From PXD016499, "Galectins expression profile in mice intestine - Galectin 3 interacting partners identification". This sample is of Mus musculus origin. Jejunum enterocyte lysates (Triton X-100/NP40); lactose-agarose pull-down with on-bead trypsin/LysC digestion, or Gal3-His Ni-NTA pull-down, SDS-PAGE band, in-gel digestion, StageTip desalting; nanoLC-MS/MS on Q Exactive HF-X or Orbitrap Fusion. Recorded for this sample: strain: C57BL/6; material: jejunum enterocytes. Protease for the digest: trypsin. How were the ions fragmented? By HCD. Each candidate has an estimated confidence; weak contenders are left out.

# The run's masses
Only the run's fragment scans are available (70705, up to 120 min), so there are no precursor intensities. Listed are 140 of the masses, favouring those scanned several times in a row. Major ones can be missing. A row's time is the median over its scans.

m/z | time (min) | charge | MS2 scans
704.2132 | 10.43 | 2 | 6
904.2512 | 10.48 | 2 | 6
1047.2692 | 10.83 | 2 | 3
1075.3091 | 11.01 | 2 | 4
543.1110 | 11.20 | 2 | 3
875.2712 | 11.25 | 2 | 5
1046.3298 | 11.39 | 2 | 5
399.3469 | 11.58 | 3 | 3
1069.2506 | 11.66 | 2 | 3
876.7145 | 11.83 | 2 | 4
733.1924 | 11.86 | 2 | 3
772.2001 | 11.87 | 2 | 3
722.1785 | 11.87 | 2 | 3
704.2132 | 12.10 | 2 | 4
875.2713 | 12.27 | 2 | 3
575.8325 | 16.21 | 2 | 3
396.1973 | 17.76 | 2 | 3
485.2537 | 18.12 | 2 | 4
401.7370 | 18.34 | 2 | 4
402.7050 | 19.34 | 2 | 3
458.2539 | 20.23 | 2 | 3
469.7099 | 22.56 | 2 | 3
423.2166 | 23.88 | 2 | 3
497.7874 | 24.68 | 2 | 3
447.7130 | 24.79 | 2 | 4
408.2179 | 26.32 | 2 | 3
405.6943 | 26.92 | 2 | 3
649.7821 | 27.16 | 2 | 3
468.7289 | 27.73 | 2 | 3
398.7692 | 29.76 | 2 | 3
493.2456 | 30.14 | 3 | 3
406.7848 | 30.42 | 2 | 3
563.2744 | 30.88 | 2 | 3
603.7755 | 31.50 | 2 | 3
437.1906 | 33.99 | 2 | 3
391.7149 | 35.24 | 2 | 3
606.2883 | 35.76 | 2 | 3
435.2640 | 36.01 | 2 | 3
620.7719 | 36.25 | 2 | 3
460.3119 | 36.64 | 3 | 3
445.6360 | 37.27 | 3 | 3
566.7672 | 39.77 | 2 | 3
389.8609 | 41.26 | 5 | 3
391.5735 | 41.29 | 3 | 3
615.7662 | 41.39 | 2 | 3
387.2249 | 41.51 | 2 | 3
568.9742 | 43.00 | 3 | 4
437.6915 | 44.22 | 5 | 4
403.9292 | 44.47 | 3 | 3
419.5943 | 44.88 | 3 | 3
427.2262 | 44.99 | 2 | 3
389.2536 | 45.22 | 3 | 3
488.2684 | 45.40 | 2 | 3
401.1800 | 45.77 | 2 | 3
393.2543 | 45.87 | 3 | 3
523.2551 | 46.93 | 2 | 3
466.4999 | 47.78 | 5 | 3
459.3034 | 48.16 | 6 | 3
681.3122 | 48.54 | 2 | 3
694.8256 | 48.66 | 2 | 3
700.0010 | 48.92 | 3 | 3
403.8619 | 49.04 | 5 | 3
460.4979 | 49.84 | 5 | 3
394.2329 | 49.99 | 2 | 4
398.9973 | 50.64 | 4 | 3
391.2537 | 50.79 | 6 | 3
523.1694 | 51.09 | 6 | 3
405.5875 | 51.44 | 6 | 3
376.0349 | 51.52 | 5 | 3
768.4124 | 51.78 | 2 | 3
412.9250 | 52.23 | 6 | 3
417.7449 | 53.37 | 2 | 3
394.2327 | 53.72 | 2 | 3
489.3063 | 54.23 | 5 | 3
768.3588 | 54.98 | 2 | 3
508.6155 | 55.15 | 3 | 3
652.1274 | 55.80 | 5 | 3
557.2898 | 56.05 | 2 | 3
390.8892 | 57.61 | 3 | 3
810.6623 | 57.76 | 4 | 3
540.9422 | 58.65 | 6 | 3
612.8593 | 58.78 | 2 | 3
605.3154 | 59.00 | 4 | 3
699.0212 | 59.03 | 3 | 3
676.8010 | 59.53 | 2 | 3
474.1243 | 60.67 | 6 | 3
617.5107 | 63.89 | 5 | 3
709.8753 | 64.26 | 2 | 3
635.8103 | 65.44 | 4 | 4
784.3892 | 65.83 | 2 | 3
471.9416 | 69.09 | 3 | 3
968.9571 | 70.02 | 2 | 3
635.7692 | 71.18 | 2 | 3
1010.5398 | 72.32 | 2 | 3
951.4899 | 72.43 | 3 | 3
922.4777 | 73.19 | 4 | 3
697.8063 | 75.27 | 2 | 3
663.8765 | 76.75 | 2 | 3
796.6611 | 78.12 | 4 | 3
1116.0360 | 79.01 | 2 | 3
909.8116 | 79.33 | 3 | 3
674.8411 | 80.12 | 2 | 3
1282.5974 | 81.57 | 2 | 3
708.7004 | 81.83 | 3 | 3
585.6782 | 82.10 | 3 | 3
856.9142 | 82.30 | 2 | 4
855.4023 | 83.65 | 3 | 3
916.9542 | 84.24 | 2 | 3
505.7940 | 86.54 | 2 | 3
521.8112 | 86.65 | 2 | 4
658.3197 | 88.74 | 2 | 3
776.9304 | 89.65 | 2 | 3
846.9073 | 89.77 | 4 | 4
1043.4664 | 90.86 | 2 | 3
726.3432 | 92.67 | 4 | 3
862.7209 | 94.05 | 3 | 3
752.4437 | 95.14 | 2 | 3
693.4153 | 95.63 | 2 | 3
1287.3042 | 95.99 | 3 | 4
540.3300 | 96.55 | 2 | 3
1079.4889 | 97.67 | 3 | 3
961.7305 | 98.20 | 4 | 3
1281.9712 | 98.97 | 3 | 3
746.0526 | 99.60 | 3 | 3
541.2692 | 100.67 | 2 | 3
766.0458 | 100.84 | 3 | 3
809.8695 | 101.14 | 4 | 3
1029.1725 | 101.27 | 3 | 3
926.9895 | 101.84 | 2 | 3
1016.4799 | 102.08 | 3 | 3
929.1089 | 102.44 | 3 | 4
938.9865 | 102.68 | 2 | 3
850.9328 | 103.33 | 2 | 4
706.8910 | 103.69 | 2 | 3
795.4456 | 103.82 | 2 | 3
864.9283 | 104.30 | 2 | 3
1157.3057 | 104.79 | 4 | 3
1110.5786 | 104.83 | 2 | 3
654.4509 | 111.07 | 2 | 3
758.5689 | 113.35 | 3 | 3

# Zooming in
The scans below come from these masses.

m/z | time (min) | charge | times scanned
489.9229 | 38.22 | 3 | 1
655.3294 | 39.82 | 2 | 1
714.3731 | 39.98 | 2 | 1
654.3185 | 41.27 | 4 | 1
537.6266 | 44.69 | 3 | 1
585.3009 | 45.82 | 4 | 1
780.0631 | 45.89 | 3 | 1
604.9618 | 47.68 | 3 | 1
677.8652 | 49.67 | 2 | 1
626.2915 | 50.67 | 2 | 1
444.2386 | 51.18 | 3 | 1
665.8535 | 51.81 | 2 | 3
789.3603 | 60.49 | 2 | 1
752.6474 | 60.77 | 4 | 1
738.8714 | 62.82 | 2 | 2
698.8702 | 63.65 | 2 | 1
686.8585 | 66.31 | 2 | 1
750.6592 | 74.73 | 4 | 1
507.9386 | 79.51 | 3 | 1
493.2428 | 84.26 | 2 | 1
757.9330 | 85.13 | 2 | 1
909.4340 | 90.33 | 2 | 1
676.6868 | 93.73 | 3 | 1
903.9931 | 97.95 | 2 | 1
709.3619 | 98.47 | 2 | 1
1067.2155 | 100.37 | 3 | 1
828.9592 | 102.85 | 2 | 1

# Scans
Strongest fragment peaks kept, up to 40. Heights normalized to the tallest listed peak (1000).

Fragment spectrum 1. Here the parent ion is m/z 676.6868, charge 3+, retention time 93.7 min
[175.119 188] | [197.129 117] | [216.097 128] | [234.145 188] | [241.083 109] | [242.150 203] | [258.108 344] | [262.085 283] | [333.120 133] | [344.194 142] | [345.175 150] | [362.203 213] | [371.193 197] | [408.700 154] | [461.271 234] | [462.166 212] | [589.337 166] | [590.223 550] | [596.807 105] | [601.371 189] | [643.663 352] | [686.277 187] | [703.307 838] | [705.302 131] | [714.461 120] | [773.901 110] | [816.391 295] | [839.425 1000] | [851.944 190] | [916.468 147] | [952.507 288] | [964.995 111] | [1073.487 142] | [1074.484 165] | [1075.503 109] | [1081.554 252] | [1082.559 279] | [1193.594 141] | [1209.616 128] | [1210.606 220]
Candidates:
1) VPEGVAGAPNEAALLALIER with a calcium ion in place of two protons (+37.947 Da) (unlocalised)	40%
2) anything else	60%
Peak annotations:
m/z 643.663: y(19) 3+
m/z 851.944: y(17) 2+
m/z 601.371: y(5)
m/z 175.119: y(1)
m/z 916.468: y(18) 2+
m/z 714.461: y(6)
m/z 197.129: b(2)
m/z 964.995: y(19) 2+
m/z 773.901: y(15) 2+

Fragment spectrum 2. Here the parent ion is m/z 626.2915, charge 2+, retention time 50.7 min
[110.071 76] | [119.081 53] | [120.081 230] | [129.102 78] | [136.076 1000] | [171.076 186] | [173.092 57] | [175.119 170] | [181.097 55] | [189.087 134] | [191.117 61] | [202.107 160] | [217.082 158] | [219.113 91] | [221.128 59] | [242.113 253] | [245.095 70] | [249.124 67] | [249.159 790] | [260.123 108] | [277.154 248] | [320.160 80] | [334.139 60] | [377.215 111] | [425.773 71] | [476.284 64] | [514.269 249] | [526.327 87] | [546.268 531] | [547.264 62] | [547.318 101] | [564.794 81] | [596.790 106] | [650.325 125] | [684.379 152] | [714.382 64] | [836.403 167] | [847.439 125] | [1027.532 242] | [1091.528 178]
Candidates:
1) SEAQWFQEAR	90%
Peak annotations:
m/z 120.081: imm F
m/z 175.119: y(1)
m/z 836.403: y(6)
m/z 217.082: b(2)
m/z 189.087: a(2)
m/z 650.325: y(5)
m/z 260.123: a(3)
Probably mixed in: IYSTAFTPM[Oxidation]YHAVTTR (3+), giving b(2) 277.154, y(3) 377.215, y(4) 476.284, y(5) 547.318, y(6) 684.379, y(7) 847.439, y(9) 1091.528

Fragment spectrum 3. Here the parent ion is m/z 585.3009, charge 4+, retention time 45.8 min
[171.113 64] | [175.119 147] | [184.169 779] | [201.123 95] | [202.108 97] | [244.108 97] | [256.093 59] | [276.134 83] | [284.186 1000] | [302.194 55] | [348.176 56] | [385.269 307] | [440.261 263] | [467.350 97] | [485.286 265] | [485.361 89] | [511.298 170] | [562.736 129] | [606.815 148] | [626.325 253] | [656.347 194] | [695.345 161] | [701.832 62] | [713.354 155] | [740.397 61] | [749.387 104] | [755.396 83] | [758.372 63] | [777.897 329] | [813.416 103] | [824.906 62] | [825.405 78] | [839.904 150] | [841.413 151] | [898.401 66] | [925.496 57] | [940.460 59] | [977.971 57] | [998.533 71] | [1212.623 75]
Candidates:
1) RSPVADSAGWVDVDKETLQHK	99%
Peak annotations:
m/z 777.897: y(13) 2+
m/z 440.261: b(4)
m/z 626.325: b(6)
m/z 656.347: y(11) 2+
m/z 511.298: b(5)
m/z 695.345: b(7)-H2O
m/z 713.354: b(7)
m/z 841.413: b(9)
m/z 606.815: y(10) 2+
m/z 749.387: y(12) 2+
m/z 813.416: y(14) 2+
m/z 755.396: y(6)
m/z 1212.623: y(10)
m/z 998.533: y(8)
m/z 348.176: b(7)-H2O 2+

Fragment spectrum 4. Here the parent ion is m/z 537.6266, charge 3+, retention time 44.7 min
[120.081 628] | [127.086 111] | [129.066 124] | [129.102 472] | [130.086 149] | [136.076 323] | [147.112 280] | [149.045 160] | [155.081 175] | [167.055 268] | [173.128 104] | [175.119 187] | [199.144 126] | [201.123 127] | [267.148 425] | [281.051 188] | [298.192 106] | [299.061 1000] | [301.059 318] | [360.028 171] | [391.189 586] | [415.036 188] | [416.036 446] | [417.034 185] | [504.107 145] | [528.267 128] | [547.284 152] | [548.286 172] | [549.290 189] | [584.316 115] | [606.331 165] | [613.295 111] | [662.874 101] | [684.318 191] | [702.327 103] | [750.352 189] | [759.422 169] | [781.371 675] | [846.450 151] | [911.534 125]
Candidates:
1) GASAINWTLIHGDKK	90%
Peak annotations:
m/z 129.102: y(1)-H2O
m/z 147.112: y(1)
m/z 606.331: y(10) 2+
m/z 130.086: y(1)-NH3
m/z 911.534: y(8)
m/z 129.066: b(2)
m/z 584.316: y(5)
m/z 662.874: y(11) 2+

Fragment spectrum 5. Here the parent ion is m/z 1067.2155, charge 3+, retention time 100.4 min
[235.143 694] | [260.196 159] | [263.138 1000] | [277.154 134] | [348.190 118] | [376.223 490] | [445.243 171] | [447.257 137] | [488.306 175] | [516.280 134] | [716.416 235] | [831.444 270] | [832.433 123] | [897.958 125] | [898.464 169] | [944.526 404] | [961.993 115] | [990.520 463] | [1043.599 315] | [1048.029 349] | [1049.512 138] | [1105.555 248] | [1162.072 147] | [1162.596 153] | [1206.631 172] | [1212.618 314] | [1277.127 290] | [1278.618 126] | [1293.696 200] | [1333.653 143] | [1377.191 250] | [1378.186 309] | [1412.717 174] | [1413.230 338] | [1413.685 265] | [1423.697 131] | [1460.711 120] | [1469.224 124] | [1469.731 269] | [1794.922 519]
Candidates:
1) VYLASLETLDN[Deamidated]GKPFQESYVLDLDEVIK	98%
Peak annotations:
m/z 263.138: b(2)
m/z 235.143: a(2)
m/z 1794.922: y(15)
m/z 376.223: b(3)
m/z 990.520: y(17) 2+
m/z 944.526: y(8)
m/z 1048.029: y(18) 2+
m/z 1413.230: y(25) 2+ iso1
m/z 1043.599: y(9)
m/z 1212.618: y(21) 2+
m/z 1277.127: y(22) 2+
m/z 831.444: y(7)
m/z 1469.731: y(26) 2+ iso1
m/z 1377.191: y(24) 2+
m/z 1105.555: y(19) 2+
m/z 716.416: y(6)
m/z 1293.696: y(11)
m/z 488.306: y(4)
m/z 1412.717: y(25) 2+
m/z 898.464: y(15) 2+ iso1
m/z 260.196: y(2)
m/z 1162.072: y(20) 2+
m/z 1333.653: y(23) 2+
m/z 447.257: b(4)
m/z 516.280: b(5)-H2O
m/z 277.154: internal YL
m/z 897.958: y(15) 2+
m/z 1469.224: y(26) 2+
m/z 1460.711: y(26)-NH3 2+
m/z 348.190: internal YLA
m/z 961.993: y(16) 2+

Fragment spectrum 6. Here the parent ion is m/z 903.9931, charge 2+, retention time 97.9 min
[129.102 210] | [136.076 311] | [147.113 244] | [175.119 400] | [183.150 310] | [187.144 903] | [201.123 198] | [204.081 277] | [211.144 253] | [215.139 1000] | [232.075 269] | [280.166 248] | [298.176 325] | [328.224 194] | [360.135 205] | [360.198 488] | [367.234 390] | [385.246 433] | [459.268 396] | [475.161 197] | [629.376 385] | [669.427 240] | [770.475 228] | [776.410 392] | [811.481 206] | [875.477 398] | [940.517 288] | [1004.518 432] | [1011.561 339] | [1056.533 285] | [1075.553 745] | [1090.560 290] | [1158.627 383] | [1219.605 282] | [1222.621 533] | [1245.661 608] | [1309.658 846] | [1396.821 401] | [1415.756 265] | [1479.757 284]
Candidates:
1) TLLGLSFAEVM[Oxidation]GLVANR	99%
Peak annotations:
m/z 215.139: b(2)
m/z 187.144: a(2)
m/z 1309.658: y(12)
m/z 1075.553: y(10)
m/z 1245.661: y(12)-CH4SO
m/z 1222.621: y(11)
m/z 360.198: y(3)
m/z 385.246: b(4)
m/z 1004.518: y(9)
m/z 175.119: y(1)
m/z 875.477: y(8)
m/z 459.268: y(4)
m/z 776.410: y(7)
m/z 367.234: b(4)-H2O
m/z 629.376: y(6)
m/z 1158.627: y(11)-CH4SO
m/z 1011.561: y(10)-CH4SO
m/z 940.517: y(9)-CH4SO
m/z 1479.757: y(14)
m/z 1415.756: y(14)-CH4SO
m/z 811.481: y(8)-CH4SO
m/z 201.123: internal LS
m/z 328.224: b(3)

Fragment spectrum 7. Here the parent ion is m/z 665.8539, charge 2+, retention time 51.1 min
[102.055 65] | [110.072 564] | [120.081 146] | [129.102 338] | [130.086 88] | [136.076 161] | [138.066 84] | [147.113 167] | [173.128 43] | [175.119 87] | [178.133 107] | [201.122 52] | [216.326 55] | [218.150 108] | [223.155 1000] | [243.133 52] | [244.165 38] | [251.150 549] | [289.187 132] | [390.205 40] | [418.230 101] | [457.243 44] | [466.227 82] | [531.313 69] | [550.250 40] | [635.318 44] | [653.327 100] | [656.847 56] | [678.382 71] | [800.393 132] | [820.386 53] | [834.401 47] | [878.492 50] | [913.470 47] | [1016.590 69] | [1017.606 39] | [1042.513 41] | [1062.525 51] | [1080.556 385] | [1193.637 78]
Candidates:
1) HISDTVFLEAAK	99%
Peak annotations:
m/z 223.155: a(2)
m/z 110.072: imm H
m/z 251.150: b(2)
m/z 1080.556: y(10)
m/z 129.102: y(1)-H2O
m/z 147.113: y(1)
m/z 120.081: imm F
m/z 800.393: b(7)
m/z 289.187: y(3)
m/z 218.150: y(2)
m/z 418.230: y(4)
m/z 653.327: b(6)
m/z 130.086: y(1)-NH3
m/z 1193.637: y(11)
m/z 678.382: y(6)
m/z 531.313: y(5)
m/z 102.055: imm E
m/z 656.847: prec-H2O 2+
m/z 201.122: y(2)-NH3
m/z 243.133: internal LE
m/z 878.492: y(8)
m/z 913.470: b(8)
m/z 635.318: b(6)-H2O
m/z 457.243: b(8) 2+
m/z 1042.513: b(9)
m/z 390.205: internal FLE

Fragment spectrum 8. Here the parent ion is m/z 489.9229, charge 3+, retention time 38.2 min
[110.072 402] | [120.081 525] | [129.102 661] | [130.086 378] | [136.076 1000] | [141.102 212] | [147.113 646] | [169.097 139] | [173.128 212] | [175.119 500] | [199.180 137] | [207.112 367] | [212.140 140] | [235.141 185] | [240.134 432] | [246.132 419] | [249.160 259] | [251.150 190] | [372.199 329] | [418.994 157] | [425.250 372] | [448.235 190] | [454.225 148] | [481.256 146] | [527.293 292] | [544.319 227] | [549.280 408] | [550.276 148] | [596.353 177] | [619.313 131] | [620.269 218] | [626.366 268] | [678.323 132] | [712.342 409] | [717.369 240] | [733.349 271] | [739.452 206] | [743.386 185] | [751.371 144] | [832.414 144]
Candidates:
1) APHLHSLYTLC[Carbamidomethyl]R	90%
Peak annotations:
m/z 136.076: imm Y
m/z 175.119: y(1)
m/z 712.342: y(5)
m/z 549.280: y(4)
m/z 110.072: imm H
m/z 141.102: a(2)
m/z 448.235: y(3)
m/z 169.097: b(2)

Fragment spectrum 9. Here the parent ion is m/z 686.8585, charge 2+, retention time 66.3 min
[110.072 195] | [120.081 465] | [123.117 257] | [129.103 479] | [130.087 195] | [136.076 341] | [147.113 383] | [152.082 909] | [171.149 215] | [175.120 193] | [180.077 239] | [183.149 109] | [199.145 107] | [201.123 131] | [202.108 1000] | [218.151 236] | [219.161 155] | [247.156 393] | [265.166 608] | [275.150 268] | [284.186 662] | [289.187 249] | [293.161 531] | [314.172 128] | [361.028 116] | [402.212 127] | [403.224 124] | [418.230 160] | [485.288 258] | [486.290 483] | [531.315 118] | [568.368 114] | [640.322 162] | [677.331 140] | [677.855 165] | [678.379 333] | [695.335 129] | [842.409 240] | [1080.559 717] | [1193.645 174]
Compared with scan 7, the neutral mass is about 42.01 Da heavier. The peaks in common include that scan's y(1), y(2), y(3), y(4), y(5), y(6), y(10) and y(11). Moved by the same mass: scan 7's b(2) to 293.161, b(6) to 695.335, b(7) to 842.409.
Candidates:
1) [Acetyl]-HISDTVFLEAAK	85%
2) anything else	15%
Peak annotations:
m/z 152.082: a(1)
m/z 1080.559: y(10)
m/z 265.166: a(2)
m/z 293.161: b(2)
m/z 129.103: y(1)-H2O
m/z 120.081: imm F
m/z 147.113: y(1)
m/z 678.379: y(6)
m/z 275.150: b(2)-H2O
m/z 289.187: y(3)
m/z 842.409: b(7)
m/z 180.077: b(1)
m/z 218.151: y(2)
m/z 130.087: y(1)-NH3
m/z 110.072: imm H
m/z 1193.645: y(11)
m/z 677.855: prec-H2O 2+
m/z 418.230: y(4)
m/z 677.331: b(6)-H2O
m/z 201.123: y(2)-NH3
m/z 695.335: b(6)
m/z 314.172: internal LEA
m/z 531.315: y(5)

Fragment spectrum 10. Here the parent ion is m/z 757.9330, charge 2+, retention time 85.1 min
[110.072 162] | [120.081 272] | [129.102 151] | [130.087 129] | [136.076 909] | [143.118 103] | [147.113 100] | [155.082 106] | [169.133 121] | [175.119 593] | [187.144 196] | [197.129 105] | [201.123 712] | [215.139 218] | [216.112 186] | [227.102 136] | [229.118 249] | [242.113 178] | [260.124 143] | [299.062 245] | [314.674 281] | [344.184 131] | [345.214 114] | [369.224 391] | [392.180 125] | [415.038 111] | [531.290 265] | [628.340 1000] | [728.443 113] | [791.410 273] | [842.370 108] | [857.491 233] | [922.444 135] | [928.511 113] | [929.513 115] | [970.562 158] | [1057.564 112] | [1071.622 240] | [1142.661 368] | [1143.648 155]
Candidates:
1) TTGIATIEVFLPPR	99%
Peak annotations:
m/z 175.119: y(1)
m/z 369.224: y(3)
m/z 1142.661: y(10)
m/z 120.081: imm F
m/z 1071.622: y(9)
m/z 857.491: y(7)
m/z 242.113: b(3)-H2O
m/z 970.562: y(8)
m/z 260.124: b(3)
m/z 344.184: internal TIE
m/z 728.443: y(6)

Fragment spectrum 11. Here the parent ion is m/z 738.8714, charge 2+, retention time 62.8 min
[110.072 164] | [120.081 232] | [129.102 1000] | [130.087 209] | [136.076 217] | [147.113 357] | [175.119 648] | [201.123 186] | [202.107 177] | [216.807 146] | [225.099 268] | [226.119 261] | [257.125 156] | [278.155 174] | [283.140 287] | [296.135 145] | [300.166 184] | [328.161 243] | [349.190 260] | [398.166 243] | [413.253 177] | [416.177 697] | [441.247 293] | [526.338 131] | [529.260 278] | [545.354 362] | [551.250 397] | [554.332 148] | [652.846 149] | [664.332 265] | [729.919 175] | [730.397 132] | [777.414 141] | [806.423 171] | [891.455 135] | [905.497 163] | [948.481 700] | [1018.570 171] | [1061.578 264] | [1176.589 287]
Candidates:
1) GDKDIGNIISDAMK	99%
Peak annotations:
m/z 129.102: y(1)-H2O
m/z 948.481: y(9)
m/z 416.177: b(4)
m/z 551.250: y(5)
m/z 147.113: y(1)
m/z 1176.589: y(11)
m/z 283.140: b(3)-H2O
m/z 529.260: b(5)
m/z 664.332: y(6)
m/z 1061.578: y(10)
m/z 349.190: y(3)
m/z 398.166: b(4)-H2O
m/z 130.087: y(1)-NH3
m/z 201.123: internal IS
m/z 278.155: y(2)
m/z 652.846: y(12) 2+
m/z 777.414: y(7)
m/z 891.455: y(8)

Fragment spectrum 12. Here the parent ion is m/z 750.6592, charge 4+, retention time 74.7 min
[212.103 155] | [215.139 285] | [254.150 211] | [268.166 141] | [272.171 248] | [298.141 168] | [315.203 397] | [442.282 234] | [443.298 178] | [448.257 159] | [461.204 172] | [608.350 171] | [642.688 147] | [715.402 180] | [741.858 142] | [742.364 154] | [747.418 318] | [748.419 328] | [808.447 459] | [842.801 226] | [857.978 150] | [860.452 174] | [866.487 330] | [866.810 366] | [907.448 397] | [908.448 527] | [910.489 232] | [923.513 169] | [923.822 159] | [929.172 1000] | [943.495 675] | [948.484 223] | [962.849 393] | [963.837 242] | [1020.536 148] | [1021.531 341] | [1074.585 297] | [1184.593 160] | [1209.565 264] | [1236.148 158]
Candidates:
1) LTGMAFRVPTPNVSVVDLTC[Carbamidomethyl]RLEKPAK	90%
Peak annotations:
m/z 929.172: y(25) 3+
m/z 808.447: y(14) 2+
m/z 315.203: y(3)
m/z 962.849: y(26) 3+
m/z 866.487: y(23) 3+
m/z 1074.585: b(10)
m/z 215.139: b(2)
m/z 842.801: y(22) 3+
m/z 254.150: b(3)-H2O
m/z 715.402: y(12) 2+
m/z 443.298: y(4)
m/z 608.350: y(10) 2+
m/z 212.103: internal PN
m/z 857.978: y(15) 2+
m/z 642.688: y(17) 3+

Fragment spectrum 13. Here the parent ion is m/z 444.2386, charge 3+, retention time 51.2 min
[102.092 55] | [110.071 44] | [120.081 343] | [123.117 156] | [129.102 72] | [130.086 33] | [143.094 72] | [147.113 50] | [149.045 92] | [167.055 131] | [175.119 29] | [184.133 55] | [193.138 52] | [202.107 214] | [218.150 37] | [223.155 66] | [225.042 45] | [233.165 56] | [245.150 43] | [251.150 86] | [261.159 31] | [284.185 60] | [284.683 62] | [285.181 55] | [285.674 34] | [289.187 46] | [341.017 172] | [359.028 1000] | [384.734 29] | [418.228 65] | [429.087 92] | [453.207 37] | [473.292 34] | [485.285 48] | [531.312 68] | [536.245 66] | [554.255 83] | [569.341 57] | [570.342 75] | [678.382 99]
Same neutral mass as scan 7, in a different charge state and at about the same time. The peaks in common include scan 7's b(2), y(1), y(2), y(3), y(4), y(5) and y(6).
Candidates:
1) HISDTVFLEAAK	99%
Peak annotations:
m/z 120.081: imm F
m/z 678.382: y(6)
m/z 251.150: b(2)
m/z 554.255: b(5)
m/z 129.102: y(1)-H2O
m/z 531.312: y(5)
m/z 223.155: a(2)
m/z 536.245: b(5)-H2O
m/z 418.228: y(4)
m/z 147.113: y(1)
m/z 289.187: y(3)
m/z 110.071: imm H
m/z 218.150: y(2)
m/z 453.207: b(4)
m/z 130.086: y(1)-NH3

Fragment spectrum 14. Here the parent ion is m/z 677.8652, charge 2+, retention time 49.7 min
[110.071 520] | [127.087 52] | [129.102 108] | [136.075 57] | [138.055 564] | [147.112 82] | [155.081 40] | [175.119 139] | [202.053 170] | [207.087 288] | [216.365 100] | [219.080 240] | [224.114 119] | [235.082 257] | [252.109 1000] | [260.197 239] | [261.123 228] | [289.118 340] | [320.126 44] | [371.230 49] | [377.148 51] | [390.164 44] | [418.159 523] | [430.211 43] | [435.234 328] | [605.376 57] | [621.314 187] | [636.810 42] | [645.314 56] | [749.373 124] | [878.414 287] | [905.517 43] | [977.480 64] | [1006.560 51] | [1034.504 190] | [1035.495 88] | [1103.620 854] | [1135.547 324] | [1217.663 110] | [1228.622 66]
Candidates:
1) HNPTSNVLFLGR	99%
Peak annotations:
m/z 252.109: b(2)
m/z 1103.620: y(10)
m/z 110.071: imm H
m/z 235.082: b(2)-NH3
m/z 175.119: y(1)
m/z 224.114: a(2)
m/z 1217.663: y(11)
m/z 605.376: y(5)
m/z 1006.560: y(9)
m/z 905.517: y(8)
Probably mixed in: AM[Oxidation]TGVEQWPYR (2+), giving b(2) 219.080, b(3) 320.126, b(4) 377.148, y(3) 435.234, y(4) 621.314, y(5) 749.373, y(6) 878.414, y(7) 977.480, y(8) 1034.504, y(9) 1135.547

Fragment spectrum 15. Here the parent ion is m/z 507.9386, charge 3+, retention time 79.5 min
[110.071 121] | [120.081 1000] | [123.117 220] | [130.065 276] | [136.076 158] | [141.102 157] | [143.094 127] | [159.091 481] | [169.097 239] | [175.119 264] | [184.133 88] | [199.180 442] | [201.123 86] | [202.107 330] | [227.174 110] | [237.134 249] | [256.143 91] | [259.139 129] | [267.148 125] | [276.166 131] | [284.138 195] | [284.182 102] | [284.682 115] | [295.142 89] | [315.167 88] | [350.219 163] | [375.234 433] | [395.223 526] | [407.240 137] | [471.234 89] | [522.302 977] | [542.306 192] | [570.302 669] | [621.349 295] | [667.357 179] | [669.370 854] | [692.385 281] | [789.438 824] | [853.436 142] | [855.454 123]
Candidates:
1) VHLGYPWFFVTR	99%
Peak annotations:
m/z 120.081: imm F
m/z 522.302: y(4)
m/z 669.370: y(5)
m/z 570.302: b(5)
m/z 159.091: imm W
m/z 375.234: y(3)
m/z 175.119: y(1)
m/z 237.134: b(2)
m/z 284.138: internal PW
m/z 542.306: a(5)
m/z 667.357: b(6)
m/z 350.219: b(3)
m/z 136.076: imm Y
m/z 853.436: b(7)
m/z 407.240: b(4)
m/z 276.166: y(2)
m/z 259.139: y(2)-NH3
m/z 267.148: internal FF-CO
m/z 855.454: y(6)
m/z 110.071: imm H
m/z 256.143: internal PW-CO
m/z 295.142: internal FF
m/z 471.234: internal HLGY
m/z 201.123: internal VT

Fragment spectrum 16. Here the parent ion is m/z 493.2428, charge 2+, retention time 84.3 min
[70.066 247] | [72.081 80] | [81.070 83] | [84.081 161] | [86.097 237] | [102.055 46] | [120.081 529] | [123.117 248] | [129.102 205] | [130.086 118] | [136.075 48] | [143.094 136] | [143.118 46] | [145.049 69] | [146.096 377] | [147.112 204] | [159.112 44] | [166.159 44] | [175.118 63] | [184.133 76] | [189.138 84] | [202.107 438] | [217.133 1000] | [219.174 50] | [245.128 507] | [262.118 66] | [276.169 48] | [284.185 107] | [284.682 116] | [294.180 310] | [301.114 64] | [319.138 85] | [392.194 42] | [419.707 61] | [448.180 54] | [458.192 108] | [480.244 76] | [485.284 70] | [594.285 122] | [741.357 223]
Candidates:
1) [Delta:H(2)C(2)]-FAFNGEFK	80%
2) anything else	20%
Peak annotations:
m/z 217.133: a(2)
m/z 120.081: imm F
m/z 245.128: b(2)
m/z 146.096: a(1)
m/z 294.180: y(2)
m/z 741.357: y(6)
m/z 129.102: y(1)-H2O
m/z 147.112: y(1)
m/z 84.081: imm K-NH3
m/z 594.285: y(5)
m/z 130.086: y(1)-NH3
m/z 319.138: internal FNG
m/z 480.244: y(4)
m/z 262.118: internal FN
m/z 301.114: internal NGE
m/z 448.180: internal FNGE
m/z 276.169: y(2)-H2O
m/z 102.055: imm E
m/z 392.194: b(3)

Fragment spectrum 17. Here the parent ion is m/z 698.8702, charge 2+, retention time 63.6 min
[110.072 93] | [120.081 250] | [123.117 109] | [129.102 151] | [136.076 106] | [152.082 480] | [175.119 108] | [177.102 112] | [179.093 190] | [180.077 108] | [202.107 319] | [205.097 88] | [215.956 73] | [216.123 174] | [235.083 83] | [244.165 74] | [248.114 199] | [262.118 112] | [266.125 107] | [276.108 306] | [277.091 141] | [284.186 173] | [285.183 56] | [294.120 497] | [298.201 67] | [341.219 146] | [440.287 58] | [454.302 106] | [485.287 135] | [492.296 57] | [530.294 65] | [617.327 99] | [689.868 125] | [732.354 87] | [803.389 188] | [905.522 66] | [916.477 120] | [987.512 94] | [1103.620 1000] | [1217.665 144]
Candidates:
1) [Acetyl]-HNPTSNVLFLGR	35%
2) anything else	65%
Peak annotations:
m/z 1103.620: y(10)
m/z 294.120: b(2)
m/z 152.082: a(1)
m/z 276.108: b(2)-H2O
m/z 120.081: imm F
m/z 1217.665: y(11)
m/z 277.091: b(2)-NH3
m/z 689.868: prec-H2O 2+
m/z 180.077: b(1)
m/z 175.119: y(1)
m/z 266.125: a(2)
m/z 110.072: imm H
m/z 905.522: y(8)
m/z 492.296: y(4)

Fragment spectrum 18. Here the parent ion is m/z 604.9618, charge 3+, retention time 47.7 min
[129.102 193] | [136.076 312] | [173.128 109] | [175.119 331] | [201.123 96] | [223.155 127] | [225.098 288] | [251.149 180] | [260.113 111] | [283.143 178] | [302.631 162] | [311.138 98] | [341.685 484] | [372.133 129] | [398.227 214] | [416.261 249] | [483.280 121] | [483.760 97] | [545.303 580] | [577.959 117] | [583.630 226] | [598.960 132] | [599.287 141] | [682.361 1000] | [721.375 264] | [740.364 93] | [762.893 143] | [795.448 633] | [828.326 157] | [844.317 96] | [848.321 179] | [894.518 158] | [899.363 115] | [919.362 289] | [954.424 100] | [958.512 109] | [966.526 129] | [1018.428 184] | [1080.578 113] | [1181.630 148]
Candidates:
1) HSM[Oxidation]PYTDAVLHEIQR	99%
Peak annotations:
m/z 682.361: y(5)
m/z 795.448: y(6)
m/z 545.303: y(4)
m/z 341.685: y(5) 2+
m/z 175.119: y(1)
m/z 136.076: imm Y
m/z 919.362: b(8)
m/z 225.098: b(2)
m/z 721.375: y(12) 2+
m/z 416.261: y(3)
m/z 583.630: prec-CH4SO 3+
m/z 398.227: y(6) 2+
m/z 1018.428: b(9)
m/z 251.149: internal LH
m/z 848.321: b(7)
m/z 894.518: y(7)
m/z 1181.630: y(10)
m/z 599.287: prec-NH3 3+
m/z 598.960: prec-H2O 3+
m/z 372.133: b(3)
m/z 223.155: internal LH-CO
m/z 483.280: y(8) 2+
m/z 1080.578: y(9)

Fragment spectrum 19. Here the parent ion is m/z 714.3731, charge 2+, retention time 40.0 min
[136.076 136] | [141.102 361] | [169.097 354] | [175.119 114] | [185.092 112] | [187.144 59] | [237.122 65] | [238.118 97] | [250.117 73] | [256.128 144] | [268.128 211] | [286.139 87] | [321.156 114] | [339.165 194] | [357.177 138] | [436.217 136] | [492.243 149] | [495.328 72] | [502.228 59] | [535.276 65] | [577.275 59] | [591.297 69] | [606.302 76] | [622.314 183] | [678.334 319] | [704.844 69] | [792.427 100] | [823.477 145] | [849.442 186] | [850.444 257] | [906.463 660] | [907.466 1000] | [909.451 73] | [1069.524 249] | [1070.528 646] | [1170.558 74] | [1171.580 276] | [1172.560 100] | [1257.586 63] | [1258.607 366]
Candidates:
1) YAQQNPAAQLPAR	40%
2) YSIRDGSGIGVFR picked at isotope +1	10%
3) anything else	50%
The fragments do not clearly separate these candidates.
Peak annotations for the first candidate:
m/z 823.477: y(8)
m/z 136.076: imm Y
m/z 175.119: y(1)

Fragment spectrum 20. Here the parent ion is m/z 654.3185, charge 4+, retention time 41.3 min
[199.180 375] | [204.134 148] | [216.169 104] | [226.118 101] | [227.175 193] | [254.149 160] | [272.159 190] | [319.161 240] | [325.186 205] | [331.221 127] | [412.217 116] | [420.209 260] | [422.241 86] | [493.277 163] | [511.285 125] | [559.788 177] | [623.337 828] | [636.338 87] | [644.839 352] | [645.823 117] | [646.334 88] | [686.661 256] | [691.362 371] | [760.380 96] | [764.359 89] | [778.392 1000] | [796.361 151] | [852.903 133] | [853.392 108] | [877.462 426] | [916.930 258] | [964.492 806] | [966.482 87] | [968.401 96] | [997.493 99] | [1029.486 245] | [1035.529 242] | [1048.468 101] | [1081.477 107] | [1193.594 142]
Candidates:
1) IISGGEPQGALTSTM[Oxidation]THNEDLDRR	90%
Peak annotations:
m/z 199.180: a(2)
m/z 916.930: y(16) 2+
m/z 686.661: y(18) 3+
m/z 1029.486: y(18) 2+
m/z 227.175: b(2)
m/z 796.361: y(13) 2+
m/z 852.903: y(14) 2+
m/z 331.221: y(2)
m/z 997.493: y(18)-CH4SO 2+
m/z 764.359: y(13)-CH4SO 2+
m/z 636.338: b(7)-H2O

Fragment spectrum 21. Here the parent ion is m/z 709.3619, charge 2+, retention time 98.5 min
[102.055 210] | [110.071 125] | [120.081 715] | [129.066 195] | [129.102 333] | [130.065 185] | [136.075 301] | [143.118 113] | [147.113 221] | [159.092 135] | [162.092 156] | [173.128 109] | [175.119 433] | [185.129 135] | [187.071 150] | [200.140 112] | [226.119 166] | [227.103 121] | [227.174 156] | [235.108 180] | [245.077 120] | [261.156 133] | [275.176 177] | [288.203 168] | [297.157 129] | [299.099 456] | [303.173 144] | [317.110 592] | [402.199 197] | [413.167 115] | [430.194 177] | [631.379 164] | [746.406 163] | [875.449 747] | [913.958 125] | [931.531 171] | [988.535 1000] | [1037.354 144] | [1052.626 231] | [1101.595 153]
Candidates:
1) N[Deamidated]SNILEDLETLR	60%
2) NSN[Deamidated]ILEDLETLR	40%
These differ only in where the modification sits.
Peak annotations for the first candidate:
m/z 988.535: y(8)
m/z 875.449: y(7)
m/z 317.110: b(3)
m/z 299.099: b(3)-H2O
m/z 175.119: y(1)
m/z 102.055: imm E
m/z 402.199: a(4)
m/z 430.194: b(4)
m/z 288.203: y(2)
m/z 631.379: y(5)
m/z 746.406: y(6)
m/z 227.174: internal IL
m/z 245.077: internal ED
m/z 413.167: b(4)-NH3

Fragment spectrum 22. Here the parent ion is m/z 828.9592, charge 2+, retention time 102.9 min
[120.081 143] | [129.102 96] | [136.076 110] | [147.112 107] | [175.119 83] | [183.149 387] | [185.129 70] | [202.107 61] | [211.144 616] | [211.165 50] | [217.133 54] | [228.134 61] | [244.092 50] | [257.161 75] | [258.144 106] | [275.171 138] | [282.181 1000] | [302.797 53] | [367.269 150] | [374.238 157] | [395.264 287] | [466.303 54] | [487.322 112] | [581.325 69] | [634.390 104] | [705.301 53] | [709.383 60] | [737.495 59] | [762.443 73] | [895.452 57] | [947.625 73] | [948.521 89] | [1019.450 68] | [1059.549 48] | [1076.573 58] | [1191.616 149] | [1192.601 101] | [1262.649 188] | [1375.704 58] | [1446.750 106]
Candidates:
1) [Delta:H(2)C(2)]-LAALADQWQFLVQK	85%
2) anything else	15%
Peak annotations:
m/z 282.181: b(3)
m/z 211.144: b(2)
m/z 183.149: a(2)
m/z 395.264: b(4)
m/z 1262.649: y(10)
m/z 374.238: y(3)
m/z 367.269: a(4)
m/z 1191.616: y(9)
m/z 120.081: imm F
m/z 275.171: y(2)
m/z 487.322: y(4)
m/z 147.112: y(1)
m/z 258.144: y(2)-NH3
m/z 1446.750: y(12)
m/z 634.390: y(5)
m/z 129.102: y(1)-H2O
m/z 948.521: y(7)
m/z 257.161: y(2)-H2O
m/z 762.443: y(6)
m/z 185.129: internal AL
m/z 581.325: b(6)
m/z 228.134: internal VQ
m/z 709.383: b(7)
m/z 1076.573: y(8)
m/z 895.452: b(8)
m/z 466.303: b(5)
m/z 244.092: internal DQ
m/z 1059.549: y(8)-NH3

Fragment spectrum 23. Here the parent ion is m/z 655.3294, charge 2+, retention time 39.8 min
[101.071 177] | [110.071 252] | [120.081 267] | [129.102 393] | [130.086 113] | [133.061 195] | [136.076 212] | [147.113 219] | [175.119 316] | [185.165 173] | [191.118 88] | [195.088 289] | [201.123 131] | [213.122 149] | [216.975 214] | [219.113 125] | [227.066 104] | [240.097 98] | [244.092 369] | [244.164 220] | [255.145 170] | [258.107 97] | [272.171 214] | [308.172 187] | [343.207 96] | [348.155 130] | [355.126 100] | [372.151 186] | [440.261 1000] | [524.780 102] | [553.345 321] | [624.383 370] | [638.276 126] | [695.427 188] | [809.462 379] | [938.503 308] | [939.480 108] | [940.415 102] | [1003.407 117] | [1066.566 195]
Candidates:
1) DQQENAALPAPR	99%
Peak annotations:
m/z 440.261: y(4)
m/z 809.462: y(8)
m/z 624.383: y(6)
m/z 244.092: b(2)
m/z 553.345: y(5)
m/z 175.119: y(1)
m/z 938.503: y(9)
m/z 272.171: y(2)
m/z 1066.566: y(10)
m/z 372.151: b(3)
m/z 101.071: imm Q
m/z 255.145: y(2)-NH3
m/z 227.066: b(2)-NH3
m/z 524.780: y(10)-H2O 2+
m/z 355.126: b(3)-NH3
m/z 240.097: internal QE-H2O
m/z 258.107: internal QE
m/z 343.207: y(3)

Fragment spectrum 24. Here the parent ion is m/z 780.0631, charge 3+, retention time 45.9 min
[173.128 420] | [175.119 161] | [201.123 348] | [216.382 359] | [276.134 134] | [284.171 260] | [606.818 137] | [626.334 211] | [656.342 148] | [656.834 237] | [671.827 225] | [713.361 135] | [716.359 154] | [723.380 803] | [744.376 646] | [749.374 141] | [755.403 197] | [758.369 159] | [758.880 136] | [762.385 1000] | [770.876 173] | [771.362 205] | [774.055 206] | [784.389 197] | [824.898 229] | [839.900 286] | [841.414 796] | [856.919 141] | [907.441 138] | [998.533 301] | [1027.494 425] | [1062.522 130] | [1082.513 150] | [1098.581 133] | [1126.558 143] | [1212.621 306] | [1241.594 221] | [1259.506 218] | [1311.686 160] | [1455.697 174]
The same neutral mass as scan 3, at another charge and at about the same time. The peaks in common include that scan's b(7), b(9), y(6), y(8), y(10), y(10) 2+, y(11) 2+ and y(12) 2+.
Candidates:
1) RSPVADSAGWVDVDKETLQHK	99%
Peak annotations:
m/z 841.414: b(9)
m/z 1027.494: b(10)
m/z 1212.621: y(10)
m/z 998.533: y(8)
m/z 284.171: y(2)
m/z 1241.594: b(12)
m/z 626.334: b(6)
m/z 774.055: prec-H2O 3+
m/z 755.403: y(6)
m/z 784.389: b(8)
m/z 1455.697: b(14)
m/z 1311.686: y(11)
m/z 656.342: y(11) 2+
m/z 1126.558: b(11)
m/z 749.374: y(12) 2+
m/z 856.919: b(16) 2+
m/z 907.441: b(17) 2+
m/z 606.818: y(10) 2+
m/z 713.361: b(7)

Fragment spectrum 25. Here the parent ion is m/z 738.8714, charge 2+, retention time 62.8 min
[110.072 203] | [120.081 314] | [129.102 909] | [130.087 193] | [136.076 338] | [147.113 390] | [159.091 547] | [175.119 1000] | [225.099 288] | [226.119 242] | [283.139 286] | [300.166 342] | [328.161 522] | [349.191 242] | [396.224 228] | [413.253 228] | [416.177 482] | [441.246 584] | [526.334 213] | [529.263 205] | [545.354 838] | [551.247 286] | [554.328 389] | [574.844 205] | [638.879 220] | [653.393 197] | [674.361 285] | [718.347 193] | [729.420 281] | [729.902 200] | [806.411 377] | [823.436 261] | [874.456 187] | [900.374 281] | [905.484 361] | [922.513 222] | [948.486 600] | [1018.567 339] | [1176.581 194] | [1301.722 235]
Same precursor as scan 11 and at about the same time. Shared peaks include scan 11's b(4), b(5), y(1), y(3), y(5), y(9) and y(11).
Candidates:
1) GDKDIGNIISDAMK	90%
Peak annotations:
m/z 129.102: y(1)-H2O
m/z 948.486: y(9)
m/z 416.177: b(4)
m/z 147.113: y(1)
m/z 283.139: b(3)-H2O
m/z 551.247: y(5)
m/z 349.191: y(3)
m/z 529.263: b(5)
m/z 1176.581: y(11)
m/z 130.087: y(1)-NH3

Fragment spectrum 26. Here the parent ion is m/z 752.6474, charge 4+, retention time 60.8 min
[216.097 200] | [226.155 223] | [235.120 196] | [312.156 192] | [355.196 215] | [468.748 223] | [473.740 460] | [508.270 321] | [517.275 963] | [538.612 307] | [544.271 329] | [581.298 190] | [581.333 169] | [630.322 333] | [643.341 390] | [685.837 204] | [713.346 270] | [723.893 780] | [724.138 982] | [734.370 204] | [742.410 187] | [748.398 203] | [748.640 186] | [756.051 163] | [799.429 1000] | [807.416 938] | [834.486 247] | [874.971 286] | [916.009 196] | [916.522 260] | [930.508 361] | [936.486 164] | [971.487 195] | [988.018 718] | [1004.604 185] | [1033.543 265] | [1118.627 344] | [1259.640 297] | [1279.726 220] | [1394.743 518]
Candidates:
1) DPVLRPGVLGNFEPKEPEPHGVVGGPGEK	90%
Peak annotations:
m/z 799.429: y(9)
m/z 724.138: y(28) 4+ iso1
m/z 517.275: y(11) 2+
m/z 807.416: y(16) 2+
m/z 723.893: y(28) 4+
m/z 988.018: b(18) 2+
m/z 1394.743: b(13)
m/z 643.341: y(7)
m/z 1118.627: b(11)
m/z 630.322: y(13) 2+
m/z 544.271: y(6)
m/z 508.270: y(11)-H2O 2+
m/z 538.612: y(16) 3+
m/z 1259.640: y(13)
m/z 874.971: b(16) 2+
m/z 1033.543: y(11)
m/z 834.486: b(8)
m/z 226.155: internal PK
m/z 468.748: y(10) 2+
m/z 355.196: internal EPK
m/z 685.837: y(14)-H2O 2+
m/z 748.398: prec-NH3 4+
m/z 235.120: internal PH
m/z 312.156: b(3)
m/z 742.410: y(8)
m/z 936.486: y(10)
m/z 756.051: b(21) 3+

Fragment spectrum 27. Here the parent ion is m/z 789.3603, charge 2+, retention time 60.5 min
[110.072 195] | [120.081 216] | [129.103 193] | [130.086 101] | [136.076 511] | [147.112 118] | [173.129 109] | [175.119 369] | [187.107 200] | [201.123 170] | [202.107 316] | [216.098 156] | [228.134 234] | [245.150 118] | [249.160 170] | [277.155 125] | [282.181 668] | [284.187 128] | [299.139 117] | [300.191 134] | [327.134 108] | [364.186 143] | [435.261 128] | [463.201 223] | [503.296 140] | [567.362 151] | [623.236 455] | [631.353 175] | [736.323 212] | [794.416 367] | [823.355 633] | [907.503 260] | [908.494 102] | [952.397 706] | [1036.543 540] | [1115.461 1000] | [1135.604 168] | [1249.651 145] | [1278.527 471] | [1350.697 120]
Candidates:
1) VSLYYESLC[Carbamidomethyl]GAC[Carbamidomethyl]R	99%
Peak annotations:
m/z 1115.461: y(9)
m/z 952.397: y(8)
m/z 282.181: b(3)-H2O
m/z 823.355: y(7)
m/z 136.076: imm Y
m/z 1278.527: y(10)
m/z 623.236: y(5)
m/z 175.119: y(1)
m/z 736.323: y(6)
m/z 187.107: b(2)
m/z 201.123: internal SL
m/z 249.160: internal LY-CO
m/z 364.186: internal SLY
m/z 300.191: b(3)
m/z 277.155: internal LY
m/z 299.139: internal YY-CO
m/z 173.129: internal SL-CO
m/z 327.134: internal YY

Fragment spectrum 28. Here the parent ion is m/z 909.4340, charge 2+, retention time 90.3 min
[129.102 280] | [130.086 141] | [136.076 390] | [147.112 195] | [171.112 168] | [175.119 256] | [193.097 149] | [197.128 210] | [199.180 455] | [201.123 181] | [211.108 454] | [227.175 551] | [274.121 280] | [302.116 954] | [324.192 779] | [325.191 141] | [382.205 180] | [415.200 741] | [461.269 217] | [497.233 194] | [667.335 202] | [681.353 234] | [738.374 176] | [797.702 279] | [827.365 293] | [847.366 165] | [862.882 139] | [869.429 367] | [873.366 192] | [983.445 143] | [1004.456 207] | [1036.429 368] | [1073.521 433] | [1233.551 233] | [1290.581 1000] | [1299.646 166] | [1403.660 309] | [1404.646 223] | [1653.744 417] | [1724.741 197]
Candidates:
1) [Acetyl]-VC[Carbamidomethyl]LIGC[Carbamidomethyl]GFSTGYGSAVK	85%
2) anything else	15%
Peak annotations:
m/z 1290.581: y(13)
m/z 302.116: b(2)
m/z 415.200: b(3)
m/z 227.175: internal LI
m/z 199.180: internal LI-CO
m/z 1073.521: y(11)
m/z 1653.744: b(16)-H2O
m/z 136.076: imm Y
m/z 869.429: y(9)
m/z 1403.660: y(14)
m/z 129.102: y(1)-H2O
m/z 274.121: a(2)
m/z 681.353: y(7)
m/z 1233.551: y(12)
m/z 461.269: y(5)
m/z 147.112: y(1)
m/z 171.112: internal IG
m/z 130.086: y(1)-NH3

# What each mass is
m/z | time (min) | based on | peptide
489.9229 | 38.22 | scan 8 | APHLHSLYTLC[Carbamidomethyl]R
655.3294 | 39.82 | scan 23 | DQQENAALPAPR
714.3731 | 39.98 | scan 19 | YAQQNPAAQLPAR (only a guess)
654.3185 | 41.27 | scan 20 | IISGGEPQGALTSTM[Oxidation]THNEDLDRR
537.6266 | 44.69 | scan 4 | GASAINWTLIHGDKK
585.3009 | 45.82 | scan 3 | RSPVADSAGWVDVDKETLQHK
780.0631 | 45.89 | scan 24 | RSPVADSAGWVDVDKETLQHK
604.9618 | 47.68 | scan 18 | HSM[Oxidation]PYTDAVLHEIQR
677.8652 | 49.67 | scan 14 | HNPTSNVLFLGR
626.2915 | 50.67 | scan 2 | SEAQWFQEAR
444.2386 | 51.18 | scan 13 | HISDTVFLEAAK
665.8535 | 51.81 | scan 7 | HISDTVFLEAAK
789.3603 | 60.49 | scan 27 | VSLYYESLC[Carbamidomethyl]GAC[Carbamidomethyl]R
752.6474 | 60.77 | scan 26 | DPVLRPGVLGNFEPKEPEPHGVVGGPGEK
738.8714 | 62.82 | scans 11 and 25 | GDKDIGNIISDAMK
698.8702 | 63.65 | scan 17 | [Acetyl]-HNPTSNVLFLGR (only a guess)
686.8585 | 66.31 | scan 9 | [Acetyl]-HISDTVFLEAAK
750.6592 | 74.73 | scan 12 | LTGMAFRVPTPNVSVVDLTC[Carbamidomethyl]RLEKPAK
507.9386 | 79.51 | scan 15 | VHLGYPWFFVTR
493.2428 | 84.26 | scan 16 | [Delta:H(2)C(2)]-FAFNGEFK (uncertain)
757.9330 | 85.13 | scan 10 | TTGIATIEVFLPPR
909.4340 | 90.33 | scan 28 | [Acetyl]-VC[Carbamidomethyl]LIGC[Carbamidomethyl]GFSTGYGSAVK
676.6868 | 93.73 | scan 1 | VPEGVAGAPNEAALLALIER with a calcium ion in place of two protons (+37.947 Da) (unlocalised) (only a guess)
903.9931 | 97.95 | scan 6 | TLLGLSFAEVM[Oxidation]GLVANR
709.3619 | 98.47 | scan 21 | N[Deamidated]SNILEDLETLR (site uncertain)
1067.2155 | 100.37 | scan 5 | VYLASLETLDN[Deamidated]GKPFQESYVLDLDEVIK
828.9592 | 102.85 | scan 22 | [Delta:H(2)C(2)]-LAALADQWQFLVQK